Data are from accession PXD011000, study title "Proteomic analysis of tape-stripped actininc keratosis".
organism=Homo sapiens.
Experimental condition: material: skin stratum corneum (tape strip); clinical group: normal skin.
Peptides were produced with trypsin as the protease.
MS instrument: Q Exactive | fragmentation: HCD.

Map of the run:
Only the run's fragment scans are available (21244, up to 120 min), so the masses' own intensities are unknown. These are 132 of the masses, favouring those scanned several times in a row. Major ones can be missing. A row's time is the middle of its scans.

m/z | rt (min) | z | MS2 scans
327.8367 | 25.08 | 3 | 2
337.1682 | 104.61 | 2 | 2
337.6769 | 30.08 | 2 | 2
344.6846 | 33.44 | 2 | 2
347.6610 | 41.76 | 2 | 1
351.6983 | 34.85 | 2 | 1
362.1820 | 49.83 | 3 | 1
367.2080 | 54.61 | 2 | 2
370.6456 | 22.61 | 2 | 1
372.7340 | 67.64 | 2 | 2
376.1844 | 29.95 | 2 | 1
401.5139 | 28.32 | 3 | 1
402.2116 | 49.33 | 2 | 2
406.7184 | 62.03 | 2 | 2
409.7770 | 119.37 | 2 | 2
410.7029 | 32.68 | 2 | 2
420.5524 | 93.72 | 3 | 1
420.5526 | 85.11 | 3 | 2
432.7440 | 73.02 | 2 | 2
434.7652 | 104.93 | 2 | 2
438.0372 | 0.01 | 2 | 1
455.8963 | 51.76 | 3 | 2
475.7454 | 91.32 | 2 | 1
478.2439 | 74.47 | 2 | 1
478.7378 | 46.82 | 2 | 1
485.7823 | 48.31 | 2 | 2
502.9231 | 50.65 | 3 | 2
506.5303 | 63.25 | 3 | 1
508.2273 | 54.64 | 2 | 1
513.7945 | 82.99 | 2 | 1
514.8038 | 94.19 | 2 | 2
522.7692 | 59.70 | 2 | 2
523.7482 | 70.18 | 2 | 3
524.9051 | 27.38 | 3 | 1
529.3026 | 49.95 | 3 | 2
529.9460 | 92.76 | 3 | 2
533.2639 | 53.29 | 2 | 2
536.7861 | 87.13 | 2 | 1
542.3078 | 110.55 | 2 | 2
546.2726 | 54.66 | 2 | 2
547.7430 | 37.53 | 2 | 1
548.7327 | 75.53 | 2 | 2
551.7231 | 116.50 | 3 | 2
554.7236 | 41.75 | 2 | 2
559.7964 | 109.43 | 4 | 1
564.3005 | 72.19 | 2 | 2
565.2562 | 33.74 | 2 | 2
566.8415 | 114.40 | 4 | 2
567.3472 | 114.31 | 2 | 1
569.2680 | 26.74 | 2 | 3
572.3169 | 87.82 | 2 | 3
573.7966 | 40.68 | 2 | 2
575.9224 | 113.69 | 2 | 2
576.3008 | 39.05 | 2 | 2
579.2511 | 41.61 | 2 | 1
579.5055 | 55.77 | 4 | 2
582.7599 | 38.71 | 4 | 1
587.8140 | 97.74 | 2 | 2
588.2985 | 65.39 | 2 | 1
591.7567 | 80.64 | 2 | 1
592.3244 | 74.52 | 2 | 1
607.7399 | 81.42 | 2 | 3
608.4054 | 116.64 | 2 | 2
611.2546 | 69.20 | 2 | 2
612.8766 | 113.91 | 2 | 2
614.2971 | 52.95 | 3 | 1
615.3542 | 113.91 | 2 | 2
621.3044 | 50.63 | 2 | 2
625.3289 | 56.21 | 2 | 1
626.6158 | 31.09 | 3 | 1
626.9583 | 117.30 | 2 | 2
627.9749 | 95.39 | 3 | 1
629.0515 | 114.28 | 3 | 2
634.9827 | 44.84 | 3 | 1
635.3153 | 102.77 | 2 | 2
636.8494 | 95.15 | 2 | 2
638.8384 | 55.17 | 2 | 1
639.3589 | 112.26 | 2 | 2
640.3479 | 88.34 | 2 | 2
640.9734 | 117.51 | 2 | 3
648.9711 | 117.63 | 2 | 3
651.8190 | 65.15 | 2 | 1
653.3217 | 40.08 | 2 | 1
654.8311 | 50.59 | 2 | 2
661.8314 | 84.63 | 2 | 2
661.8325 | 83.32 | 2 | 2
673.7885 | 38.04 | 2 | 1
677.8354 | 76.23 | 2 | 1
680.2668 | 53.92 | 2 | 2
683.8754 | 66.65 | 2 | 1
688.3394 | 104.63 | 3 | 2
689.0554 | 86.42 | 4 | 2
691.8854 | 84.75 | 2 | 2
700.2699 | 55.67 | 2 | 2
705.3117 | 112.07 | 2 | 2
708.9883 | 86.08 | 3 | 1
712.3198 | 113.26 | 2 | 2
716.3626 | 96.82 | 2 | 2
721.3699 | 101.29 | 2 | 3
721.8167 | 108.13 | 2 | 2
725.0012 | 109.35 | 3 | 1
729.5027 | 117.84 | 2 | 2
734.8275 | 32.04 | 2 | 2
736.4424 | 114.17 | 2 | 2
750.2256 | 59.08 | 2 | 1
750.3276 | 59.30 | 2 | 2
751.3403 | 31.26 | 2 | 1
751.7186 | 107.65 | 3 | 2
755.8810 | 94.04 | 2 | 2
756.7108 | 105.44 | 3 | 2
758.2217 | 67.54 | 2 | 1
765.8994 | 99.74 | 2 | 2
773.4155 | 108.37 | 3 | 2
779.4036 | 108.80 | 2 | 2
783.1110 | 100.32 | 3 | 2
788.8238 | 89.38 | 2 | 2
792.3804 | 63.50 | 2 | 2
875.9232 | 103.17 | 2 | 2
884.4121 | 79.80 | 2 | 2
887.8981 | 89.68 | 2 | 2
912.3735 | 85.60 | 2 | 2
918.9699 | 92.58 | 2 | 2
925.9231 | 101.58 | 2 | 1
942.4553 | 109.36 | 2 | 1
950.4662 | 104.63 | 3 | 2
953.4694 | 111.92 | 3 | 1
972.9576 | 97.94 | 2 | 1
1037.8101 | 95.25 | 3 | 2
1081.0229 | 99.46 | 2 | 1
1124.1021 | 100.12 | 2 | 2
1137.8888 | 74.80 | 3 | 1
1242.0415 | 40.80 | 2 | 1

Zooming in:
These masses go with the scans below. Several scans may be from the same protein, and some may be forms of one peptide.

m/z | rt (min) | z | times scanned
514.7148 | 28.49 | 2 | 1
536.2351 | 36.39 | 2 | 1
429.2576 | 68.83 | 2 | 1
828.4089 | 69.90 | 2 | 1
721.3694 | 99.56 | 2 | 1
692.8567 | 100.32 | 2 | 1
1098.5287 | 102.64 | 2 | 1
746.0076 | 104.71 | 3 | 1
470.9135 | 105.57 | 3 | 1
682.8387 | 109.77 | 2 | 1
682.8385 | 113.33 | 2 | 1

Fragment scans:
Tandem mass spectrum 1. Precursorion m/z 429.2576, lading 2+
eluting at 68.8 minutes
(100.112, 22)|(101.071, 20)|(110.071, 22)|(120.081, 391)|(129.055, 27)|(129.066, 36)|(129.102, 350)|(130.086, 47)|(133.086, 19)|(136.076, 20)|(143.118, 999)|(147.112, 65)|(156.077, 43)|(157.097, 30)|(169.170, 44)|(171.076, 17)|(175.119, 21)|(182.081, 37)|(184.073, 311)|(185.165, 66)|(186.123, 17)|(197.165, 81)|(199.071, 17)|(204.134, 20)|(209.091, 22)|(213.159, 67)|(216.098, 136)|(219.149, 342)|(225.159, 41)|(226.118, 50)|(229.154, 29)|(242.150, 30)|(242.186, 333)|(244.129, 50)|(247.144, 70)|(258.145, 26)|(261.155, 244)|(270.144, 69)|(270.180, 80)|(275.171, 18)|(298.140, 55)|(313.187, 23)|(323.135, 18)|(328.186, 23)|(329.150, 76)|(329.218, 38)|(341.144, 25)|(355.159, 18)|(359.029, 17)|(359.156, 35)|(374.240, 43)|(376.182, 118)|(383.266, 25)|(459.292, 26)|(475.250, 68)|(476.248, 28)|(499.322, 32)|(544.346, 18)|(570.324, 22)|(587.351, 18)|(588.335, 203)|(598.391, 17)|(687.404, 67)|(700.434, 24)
Best hit: (cam)-IVLVDNK [90%]
Source protein: Immunoglobulin J chain (JCHAIN, P01591)
Fragment matches: y(1) (147.112) | y(2) (261.155) | y(3) (376.182) | y(4) (475.250) | y(5) (588.335) | y(6) (687.404) | b(2) (270.180) | b(3) (383.266) | y(1)-H2O (129.102) | y(1)-NH3 (130.086) | y(2)-NH3 (244.129) | y(3)-NH3 (359.156) | y(5)-H2O (570.324) | a(1) (143.118) | a(2) (242.186) | internal VL-CO (185.165) | internal VL (213.159) | internal LVD (328.186)

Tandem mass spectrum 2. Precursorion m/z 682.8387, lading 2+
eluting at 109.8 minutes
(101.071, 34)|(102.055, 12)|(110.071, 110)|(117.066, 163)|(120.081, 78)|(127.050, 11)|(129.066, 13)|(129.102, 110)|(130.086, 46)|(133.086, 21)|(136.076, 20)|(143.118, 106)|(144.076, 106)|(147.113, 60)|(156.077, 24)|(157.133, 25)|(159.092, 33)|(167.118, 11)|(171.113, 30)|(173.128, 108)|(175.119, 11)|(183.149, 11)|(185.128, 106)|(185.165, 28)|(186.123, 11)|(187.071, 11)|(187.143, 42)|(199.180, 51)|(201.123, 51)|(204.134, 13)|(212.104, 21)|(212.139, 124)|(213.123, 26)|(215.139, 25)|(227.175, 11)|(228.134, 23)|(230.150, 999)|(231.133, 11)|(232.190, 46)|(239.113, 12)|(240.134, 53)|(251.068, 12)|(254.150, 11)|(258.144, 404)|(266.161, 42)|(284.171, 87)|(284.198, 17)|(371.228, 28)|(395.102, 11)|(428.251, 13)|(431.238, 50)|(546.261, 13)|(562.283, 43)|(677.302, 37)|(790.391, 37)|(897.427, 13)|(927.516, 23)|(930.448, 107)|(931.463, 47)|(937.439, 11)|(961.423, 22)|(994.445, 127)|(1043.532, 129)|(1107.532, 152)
Best hit: (cam)-SIIGM(ox)IDMFHK [70%]
Source protein: Protein S100-A7 (S100A7, P31151) (or a close relative), if the peptide is right
Fragment matches: y(1) (147.113) | y(2) (284.171) | y(3) (431.238) | y(4) (562.283) | y(5) (677.302) | y(6) (790.391) | y(8) (994.445) | y(9) (1107.532) | b(2) (258.144) | b(3) (371.228) | b(4) (428.251) | y(1)-H2O (129.102) | y(1)-NH3 (130.086) | y(2)-H2O (266.161) | y(8)-CH4SO (930.448) | y(9)-CH4SO (1043.532) | b(2)-H2O (240.134) | a(1) (117.066) | a(2) (230.150) | internal IG-CO (143.118) | internal IG (171.113) | internal II-CO (199.180) | internal II (227.175) | internal IIG (284.198) | immonium H (110.071) | immonium F (120.081)

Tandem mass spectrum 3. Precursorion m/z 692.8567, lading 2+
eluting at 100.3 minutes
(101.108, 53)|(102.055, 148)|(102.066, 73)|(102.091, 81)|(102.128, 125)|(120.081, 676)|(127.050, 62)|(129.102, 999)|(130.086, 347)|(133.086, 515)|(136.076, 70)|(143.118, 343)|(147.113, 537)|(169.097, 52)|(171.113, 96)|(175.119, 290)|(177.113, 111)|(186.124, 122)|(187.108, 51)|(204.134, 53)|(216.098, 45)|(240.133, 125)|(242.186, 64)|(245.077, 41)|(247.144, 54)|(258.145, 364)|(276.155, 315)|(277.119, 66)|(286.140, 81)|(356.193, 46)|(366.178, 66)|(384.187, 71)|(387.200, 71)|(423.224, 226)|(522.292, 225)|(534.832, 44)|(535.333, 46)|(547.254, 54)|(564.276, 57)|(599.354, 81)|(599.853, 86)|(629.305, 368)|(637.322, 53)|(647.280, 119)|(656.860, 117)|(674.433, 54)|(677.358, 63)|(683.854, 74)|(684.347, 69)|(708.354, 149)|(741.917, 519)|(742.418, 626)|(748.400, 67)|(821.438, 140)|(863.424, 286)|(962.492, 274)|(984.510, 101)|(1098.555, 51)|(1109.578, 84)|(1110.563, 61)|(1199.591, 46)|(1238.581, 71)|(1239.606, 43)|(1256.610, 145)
Best hit: KGTNYLADVFEK [99%]
Source protein: Protein S100-A7 (S100A7, P31151)
Fragment matches: y(1) (147.113) | y(2) (276.155) | y(3) (423.224) | y(4) (522.292) | y(5) (637.322) | y(6) (708.354) | y(7) (821.438) | y(8) (984.510) | y(9) (1098.555) | y(10) (1199.591) | y(11) (1256.610) | b(2) (186.124) | b(5) (564.276) | b(6) (677.358) | b(7) (748.400) | b(8) (863.424) | b(9) (962.492) | y(1)-H2O (129.102) | y(1)-NH3 (130.086) | y(2)-H2O (258.145) | b(2)-NH3 (169.097) | b(4)-NH3 (384.187) | b(5)-NH3 (547.254) | a(1) (101.108) | precursor-H2O++ (683.854) | precursor-NH3++ (684.347) | internal TN (216.098) | internal VF (247.144) | internal FE (277.119) | internal ADV (286.140) | immonium E (102.055) | immonium F (120.081) | immonium Y (136.076)

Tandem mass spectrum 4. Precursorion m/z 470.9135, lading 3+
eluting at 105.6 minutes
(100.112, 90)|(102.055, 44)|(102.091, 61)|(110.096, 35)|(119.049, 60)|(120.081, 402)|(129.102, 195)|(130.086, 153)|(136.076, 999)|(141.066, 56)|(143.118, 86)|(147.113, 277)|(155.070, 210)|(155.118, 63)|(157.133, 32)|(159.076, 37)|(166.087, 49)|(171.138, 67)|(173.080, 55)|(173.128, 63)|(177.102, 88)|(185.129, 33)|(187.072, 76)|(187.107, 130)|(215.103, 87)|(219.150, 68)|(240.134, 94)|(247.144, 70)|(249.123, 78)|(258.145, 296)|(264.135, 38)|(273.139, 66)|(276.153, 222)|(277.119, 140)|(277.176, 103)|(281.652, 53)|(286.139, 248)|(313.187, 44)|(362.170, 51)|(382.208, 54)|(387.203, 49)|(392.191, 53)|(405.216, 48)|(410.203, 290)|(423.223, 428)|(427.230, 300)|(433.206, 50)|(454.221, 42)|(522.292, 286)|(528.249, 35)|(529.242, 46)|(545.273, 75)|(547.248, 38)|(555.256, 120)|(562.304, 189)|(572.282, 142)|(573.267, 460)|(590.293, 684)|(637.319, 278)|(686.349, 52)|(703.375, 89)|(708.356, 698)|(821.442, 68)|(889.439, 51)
Against scan 3, the neutral mass is about 26.02 Da heavier. Recurring here: scan 3's y(1), y(2), y(3), y(4), y(5), y(6) and y(7). Shifted by that mass: scan 3's b(5) to 590.293, b(6) to 703.375, b(8) to 889.439.
Best hit: (+26)-KGTNYLADVFEK [90%]
Source protein: Protein S100-A7 (S100A7, P31151)
Fragment matches: y(1) (147.113) | y(2) (276.153) | y(3) (423.223) | y(4) (522.292) | y(5) (637.319) | y(6) (708.356) | y(7) (821.442) | b(1) (155.118) | b(3) (313.187) | b(4) (427.230) | b(5) (590.293) | b(6) (703.375) | b(8) (889.439) | y(1)-H2O (129.102) | y(1)-NH3 (130.086) | y(2)-H2O (258.145) | y(3)-H2O (405.216) | b(4)-NH3 (410.203) | b(5)-H2O (572.282) | b(5)-NH3 (573.267) | b(6)-NH3 (686.349) | internal GT-H2O (141.066) | internal LA-CO (157.133) | internal GT (159.076) | internal LA (185.129) | internal AD (187.072) | internal DV-CO (187.107) | internal DV (215.103) | internal VF-CO (219.150) | internal VF (247.144) | internal FE-CO (249.123) | internal FE (277.119) | internal ADV (286.139) | internal DVF (362.170) | internal ADVF (433.206) | immonium E (102.055) | immonium F (120.081) | immonium Y (136.076)

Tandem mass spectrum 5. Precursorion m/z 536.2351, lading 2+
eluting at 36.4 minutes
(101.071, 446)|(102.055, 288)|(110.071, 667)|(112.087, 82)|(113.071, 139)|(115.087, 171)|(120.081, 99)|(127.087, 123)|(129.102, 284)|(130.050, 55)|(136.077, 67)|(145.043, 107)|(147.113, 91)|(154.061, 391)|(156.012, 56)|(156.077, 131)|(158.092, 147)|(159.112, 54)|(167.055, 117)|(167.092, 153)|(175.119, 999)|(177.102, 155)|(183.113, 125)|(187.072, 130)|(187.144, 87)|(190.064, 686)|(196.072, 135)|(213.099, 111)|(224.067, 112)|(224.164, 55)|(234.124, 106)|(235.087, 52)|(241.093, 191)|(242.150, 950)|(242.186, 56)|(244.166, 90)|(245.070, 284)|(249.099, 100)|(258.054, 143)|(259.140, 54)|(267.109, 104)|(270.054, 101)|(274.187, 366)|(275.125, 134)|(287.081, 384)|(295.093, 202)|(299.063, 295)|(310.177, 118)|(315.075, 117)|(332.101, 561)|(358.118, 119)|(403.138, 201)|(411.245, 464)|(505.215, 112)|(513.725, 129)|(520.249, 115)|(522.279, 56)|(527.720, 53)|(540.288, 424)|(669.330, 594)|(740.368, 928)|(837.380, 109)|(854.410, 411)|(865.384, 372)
Best hit: (cam)-C(cam)NAEEHVR [90%]
Source protein: Lysosome-associated membrane glycoprotein 1 (LAMP1, P11279)
Fragment matches: y(1) (175.119) | y(2) (274.187) | y(3) (411.245) | y(4) (540.288) | y(5) (669.330) | y(6) (740.368) | y(7) (854.410) | b(2) (332.101) | b(3) (403.138) | y(1)-NH3 (158.092) | y(4)-H2O (522.279) | y(7)-NH3 (837.380) | b(2)-NH3 (315.075) | a(1) (190.064) | precursor-NH3++ (527.720) | internal EH-H2O (249.099) | internal EH (267.109) | immonium E (102.055) | immonium H (110.071) | immonium R-NH3 (112.087)

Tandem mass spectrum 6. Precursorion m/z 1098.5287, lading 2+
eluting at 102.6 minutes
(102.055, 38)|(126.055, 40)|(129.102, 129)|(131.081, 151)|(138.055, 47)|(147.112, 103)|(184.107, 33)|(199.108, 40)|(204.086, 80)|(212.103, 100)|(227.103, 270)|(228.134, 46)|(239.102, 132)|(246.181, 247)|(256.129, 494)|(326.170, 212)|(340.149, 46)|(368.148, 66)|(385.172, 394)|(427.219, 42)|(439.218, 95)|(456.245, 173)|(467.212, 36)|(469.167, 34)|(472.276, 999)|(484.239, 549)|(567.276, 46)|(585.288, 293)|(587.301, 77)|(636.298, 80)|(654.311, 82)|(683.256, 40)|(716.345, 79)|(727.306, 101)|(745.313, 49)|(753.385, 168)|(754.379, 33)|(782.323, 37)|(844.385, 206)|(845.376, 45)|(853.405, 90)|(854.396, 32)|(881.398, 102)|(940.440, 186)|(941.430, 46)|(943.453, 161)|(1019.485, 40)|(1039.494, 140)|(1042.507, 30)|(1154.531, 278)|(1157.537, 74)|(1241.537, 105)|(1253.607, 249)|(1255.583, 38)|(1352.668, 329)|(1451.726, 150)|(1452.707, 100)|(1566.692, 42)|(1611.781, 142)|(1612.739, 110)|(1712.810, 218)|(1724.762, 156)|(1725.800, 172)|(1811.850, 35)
Best hit: (cam)-TPEVTC(cam)VVVDVSHEDPEVK [75%]
Source protein: Immunoglobulin gamma-1 heavy chain (P0DOX5) (or a close relative), if the peptide is right
Fragment matches: y(1) (147.112) | y(2) (246.181) | y(4) (472.276) | y(5) (587.301) | y(6) (716.345) | y(7) (853.405) | y(8) (940.440) | y(9) (1039.494) | y(10) (1154.531) | y(11) (1253.607) | y(12) (1352.668) | y(13) (1451.726) | y(14) (1611.781) | y(15) (1712.810) | y(16) (1811.850) | y(18)++ (1019.485) | b(2) (256.129) | b(3) (385.172) | b(4) (484.239) | b(5) (585.288) | b(6) (745.313) | b(7) (844.385) | b(8) (943.453) | b(9) (1042.507) | b(10) (1157.537) | b(15) (1724.762) | y(1)-H2O (129.102) | b(5)-H2O (567.276) | b(6)-H2O (727.306) | a(1) (131.081) | a(2) (228.134) | a(4) (456.245) | internal PE-CO (199.108) | internal PE (227.103) | internal PEV (326.170) | internal PEVT (427.219) | internal SHED (469.167) | immonium E (102.055)

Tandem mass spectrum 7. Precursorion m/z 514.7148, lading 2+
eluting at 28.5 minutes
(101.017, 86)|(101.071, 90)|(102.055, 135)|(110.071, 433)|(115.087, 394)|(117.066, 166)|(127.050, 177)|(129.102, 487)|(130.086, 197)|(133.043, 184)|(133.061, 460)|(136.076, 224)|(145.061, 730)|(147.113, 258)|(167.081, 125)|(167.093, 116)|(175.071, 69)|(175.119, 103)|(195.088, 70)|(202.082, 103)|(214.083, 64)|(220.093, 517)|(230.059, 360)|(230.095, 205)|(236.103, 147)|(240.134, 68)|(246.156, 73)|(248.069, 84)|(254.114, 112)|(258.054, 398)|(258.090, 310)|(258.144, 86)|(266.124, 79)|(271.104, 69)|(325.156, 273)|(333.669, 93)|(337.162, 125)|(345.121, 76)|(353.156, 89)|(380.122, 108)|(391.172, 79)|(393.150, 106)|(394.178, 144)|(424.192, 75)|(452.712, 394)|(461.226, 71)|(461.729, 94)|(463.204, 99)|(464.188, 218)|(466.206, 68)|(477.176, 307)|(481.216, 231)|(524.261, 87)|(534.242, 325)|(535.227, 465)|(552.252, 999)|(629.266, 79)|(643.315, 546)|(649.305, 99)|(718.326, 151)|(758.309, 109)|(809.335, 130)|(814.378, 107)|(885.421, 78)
Best hit: QSHGAAPC(cam)SGG [99%]
Source protein: Protein S100-A7 (S100A7, P31151) (or a close relative)
Fragment matches: y(2) (133.061) | y(3) (220.093) | y(4) (380.122) | y(5) (477.176) | b(3) (353.156) | b(5) (481.216) | b(6) (552.252) | b(7) (649.305) | b(7)++ (325.156) | b(8) (809.335) | y(3)-H2O (202.082) | b(4)-NH3 (393.150) | b(5)-H2O (463.204) | b(5)-NH3 (464.188) | b(6)-H2O (534.242) | b(6)-NH3 (535.227) | a(1) (101.071) | a(6) (524.261) | internal AAP (240.134) | internal HGA (266.124) | internal HGAA (337.162) | internal PC(cam)S (345.121) | immonium H (110.071) | immonium C(cam) (133.043)

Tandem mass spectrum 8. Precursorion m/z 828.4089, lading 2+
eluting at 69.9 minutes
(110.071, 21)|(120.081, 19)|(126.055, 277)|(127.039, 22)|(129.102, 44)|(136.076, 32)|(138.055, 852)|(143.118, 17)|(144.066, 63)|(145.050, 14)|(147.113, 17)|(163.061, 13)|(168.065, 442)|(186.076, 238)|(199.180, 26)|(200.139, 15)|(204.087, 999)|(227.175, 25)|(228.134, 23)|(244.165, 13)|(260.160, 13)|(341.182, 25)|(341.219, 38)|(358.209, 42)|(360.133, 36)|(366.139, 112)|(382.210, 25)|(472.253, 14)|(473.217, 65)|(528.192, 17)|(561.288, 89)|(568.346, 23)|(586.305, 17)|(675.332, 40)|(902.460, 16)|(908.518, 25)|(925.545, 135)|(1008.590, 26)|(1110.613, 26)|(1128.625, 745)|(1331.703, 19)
Best hit: LLNINPN(HexNAc2Hex2)K [90%]
Source protein: Lysosome-associated membrane glycoprotein 1 (LAMP1, P11279)
Fragment matches: y(1) (147.113) | y(3) (358.209) | y(4) (472.253) | b(2) (227.175) | b(3) (341.219) | b(5) (568.346) | y(1)-H2O (129.102) | y(3)-NH3 (341.182) | a(2) (199.180) | ox HexNAc fragment (138.055) | ox HexNAc fragment (144.066) | ox HexNAc-2H2O (168.065) | ox HexNAc-H2O (186.076) | ox HexNAc (204.087) | ox HexHexNAc (366.139) | ox Hex2HexNAc (528.192) | Y0 (925.545) | Y1 (1128.625) | Y2 (1331.703) | internal LN-CO (200.139) | internal LN (228.134)

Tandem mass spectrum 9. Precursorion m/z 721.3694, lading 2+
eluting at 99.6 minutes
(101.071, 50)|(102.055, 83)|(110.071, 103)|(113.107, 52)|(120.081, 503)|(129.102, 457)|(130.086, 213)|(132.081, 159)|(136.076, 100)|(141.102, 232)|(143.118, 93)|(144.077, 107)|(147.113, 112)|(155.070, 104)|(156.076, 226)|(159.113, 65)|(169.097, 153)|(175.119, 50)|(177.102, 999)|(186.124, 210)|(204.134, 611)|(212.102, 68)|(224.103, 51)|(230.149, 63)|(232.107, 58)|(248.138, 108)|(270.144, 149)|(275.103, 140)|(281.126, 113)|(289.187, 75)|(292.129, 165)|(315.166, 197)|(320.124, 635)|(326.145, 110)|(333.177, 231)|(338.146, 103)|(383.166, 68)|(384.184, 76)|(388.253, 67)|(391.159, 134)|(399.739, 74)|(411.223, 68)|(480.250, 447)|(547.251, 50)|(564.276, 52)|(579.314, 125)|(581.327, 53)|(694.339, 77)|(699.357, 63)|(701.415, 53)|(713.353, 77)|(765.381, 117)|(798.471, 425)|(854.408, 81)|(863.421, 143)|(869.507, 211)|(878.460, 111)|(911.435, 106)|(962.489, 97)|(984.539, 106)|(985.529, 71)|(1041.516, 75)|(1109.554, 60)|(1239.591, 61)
Compared with scan 3, this peptide measures about 57.03 Da heavier. The peaks in common include that scan's b(2), b(5), b(8), b(9) and y(1). Moved by the same mass: that scan's y(2) to 333.177, y(3) to 480.250, y(4) to 579.314, y(5) to 694.339, y(6) to 765.381.
Best hit: KGTNYLADVFE(cam)K [75%]
Source protein: Protein S100-A7 (S100A7, P31151), if the peptide is right
Fragment matches: y(1) (147.113) | y(2) (333.177) | y(3) (480.250) | y(4) (579.314) | y(5) (694.339) | y(6) (765.381) | y(7) (878.460) | y(8) (1041.516) | b(2) (186.124) | b(5) (564.276) | b(8) (863.421) | b(9) (962.489) | b(10) (1109.554) | y(1)-H2O (129.102) | y(1)-NH3 (130.086) | y(2)-H2O (315.166) | y(10)-NH3 (1239.591) | b(2)-NH3 (169.097) | b(3)-NH3 (270.144) | b(4)-NH3 (384.184) | b(5)-NH3 (547.251) | immonium F (120.081) | immonium Y (136.076)

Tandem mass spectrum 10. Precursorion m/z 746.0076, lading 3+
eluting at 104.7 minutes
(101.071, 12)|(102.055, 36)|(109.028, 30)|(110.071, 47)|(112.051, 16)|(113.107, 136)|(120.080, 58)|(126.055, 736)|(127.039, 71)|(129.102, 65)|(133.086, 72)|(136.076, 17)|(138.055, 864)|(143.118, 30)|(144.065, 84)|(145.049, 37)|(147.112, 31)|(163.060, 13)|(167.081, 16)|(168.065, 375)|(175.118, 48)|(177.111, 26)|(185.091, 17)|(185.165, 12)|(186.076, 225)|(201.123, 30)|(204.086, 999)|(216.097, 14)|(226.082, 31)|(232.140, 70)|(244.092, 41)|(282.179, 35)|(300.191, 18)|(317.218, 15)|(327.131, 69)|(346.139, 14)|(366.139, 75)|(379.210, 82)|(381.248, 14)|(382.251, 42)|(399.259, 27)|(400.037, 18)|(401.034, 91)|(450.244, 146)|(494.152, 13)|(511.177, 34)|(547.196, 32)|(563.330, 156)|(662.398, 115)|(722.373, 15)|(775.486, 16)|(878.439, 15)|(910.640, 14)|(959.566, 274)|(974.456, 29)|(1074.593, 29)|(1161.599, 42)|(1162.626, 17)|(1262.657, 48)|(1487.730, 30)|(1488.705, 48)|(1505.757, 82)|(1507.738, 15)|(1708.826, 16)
Best hit: EN(HexNAc2Hex2)TSDPSLVIAFGR [90%]
Source protein: Lysosome-associated membrane glycoprotein 1 (LAMP1, P11279)
Fragment matches: y(1) (175.118) | y(2) (232.140) | y(3) (379.210) | y(4) (450.244) | y(5) (563.330) | y(6) (662.398) | y(7) (775.486) | y(9) (959.566) | y(10) (1074.593) | y(12) (1262.657) | b(2) (244.092) | b(5) (547.196) | b(2)-H2O (226.082) | b(3)-H2O (327.131) | a(1) (102.055) | a(2) (216.097) | ox HexNAc fragment (138.055) | ox HexNAc fragment (144.065) | ox HexNAc-2H2O (168.065) | ox HexNAc-H2O (186.076) | ox HexNAc (204.086) | ox HexHexNAc (366.139) | Y0 (1505.757) | Y1 (1708.826) | internal PS-H2O (167.081) | internal PS (185.091) | internal SL (201.123) | internal SLV-H2O (282.179) | internal SLV (300.191) | immonium F (120.080)

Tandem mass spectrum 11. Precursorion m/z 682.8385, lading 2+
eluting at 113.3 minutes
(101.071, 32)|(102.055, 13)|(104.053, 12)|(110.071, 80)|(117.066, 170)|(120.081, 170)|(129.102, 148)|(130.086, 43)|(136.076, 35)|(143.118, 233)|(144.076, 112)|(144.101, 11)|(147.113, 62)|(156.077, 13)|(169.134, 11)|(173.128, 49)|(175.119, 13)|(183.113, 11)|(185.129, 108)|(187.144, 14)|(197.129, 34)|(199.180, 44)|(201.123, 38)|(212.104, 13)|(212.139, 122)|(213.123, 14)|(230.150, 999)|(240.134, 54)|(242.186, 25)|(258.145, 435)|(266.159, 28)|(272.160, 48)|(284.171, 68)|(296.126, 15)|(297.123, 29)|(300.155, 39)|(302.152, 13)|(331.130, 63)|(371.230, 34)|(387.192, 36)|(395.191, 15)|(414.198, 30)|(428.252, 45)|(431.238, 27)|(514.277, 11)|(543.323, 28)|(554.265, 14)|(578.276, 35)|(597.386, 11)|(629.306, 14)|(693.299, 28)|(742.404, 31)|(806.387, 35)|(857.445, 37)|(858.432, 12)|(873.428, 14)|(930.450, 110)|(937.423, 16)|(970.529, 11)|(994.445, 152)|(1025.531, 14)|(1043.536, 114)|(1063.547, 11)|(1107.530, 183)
Best hit: (cam)-SIIGMIDM(ox)FHK [65%]
Source protein: Protein S100-A7 (S100A7, P31151) (or a close relative), if the peptide is right
Fragment matches: y(1) (147.113) | y(2) (284.171) | y(3) (431.238) | y(4) (578.276) | y(5) (693.299) | y(6) (806.387) | y(7) (937.423) | y(8) (994.445) | y(9) (1107.530) | y(9)++ (554.265) | b(2) (258.145) | b(3) (371.230) | b(4) (428.252) | y(1)-H2O (129.102) | y(1)-NH3 (130.086) | y(2)-H2O (266.159) | y(4)-CH4SO (514.277) | y(5)-CH4SO (629.306) | y(7)-CH4SO (873.428) | y(8)-CH4SO (930.450) | y(9)-CH4SO (1043.536) | b(2)-H2O (240.134) | a(1) (117.066) | a(2) (230.150) | internal IGM (302.152) | immonium M (104.053) | immonium H (110.071) | immonium F (120.081)

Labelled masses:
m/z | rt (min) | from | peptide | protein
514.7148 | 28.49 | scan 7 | QSHGAAPC(cam)SGG | S100A7 (or a close relative)
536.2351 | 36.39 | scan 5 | (cam)-C(cam)NAEEHVR | LAMP1
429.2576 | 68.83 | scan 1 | (cam)-IVLVDNK | JCHAIN
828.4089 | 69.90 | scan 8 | LLNINPN(HexNAc2Hex2)K | LAMP1
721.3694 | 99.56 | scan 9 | KGTNYLADVFE(cam)K (uncertain) | S100A7, if the peptide is right
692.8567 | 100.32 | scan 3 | KGTNYLADVFEK | S100A7
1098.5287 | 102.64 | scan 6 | (cam)-TPEVTC(cam)VVVDVSHEDPEVK (uncertain) | Immunoglobulin gamma-1 heavy chain (P0DOX5) (or a close relative), if the peptide is right
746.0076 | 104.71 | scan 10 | EN(HexNAc2Hex2)TSDPSLVIAFGR | LAMP1
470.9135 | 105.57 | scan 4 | (+26)-KGTNYLADVFEK | S100A7
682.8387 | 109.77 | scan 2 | (cam)-SIIGM(ox)IDMFHK (uncertain) | S100A7 (or a close relative), if the peptide is right
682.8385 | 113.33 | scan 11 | (cam)-SIIGMIDM(ox)FHK (uncertain) | S100A7 (or a close relative), if the peptide is right

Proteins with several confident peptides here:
- Scans 3, 4 and 7: 2 peptides of Protein S100-A7 (S100A7, P31151). These scans cover residues 50-61 and 89-99 of its 101 residues. 1 of the peptides could also come from a close relative. Scans 2, 9 and 11 may belong here too.
- Scans 5, 8 and 10: 3 peptides of Lysosome-associated membrane glycoprotein 1 (LAMP1, P11279). These scans cover residues 83-96, 255-262 and 338-345 of its 417 residues.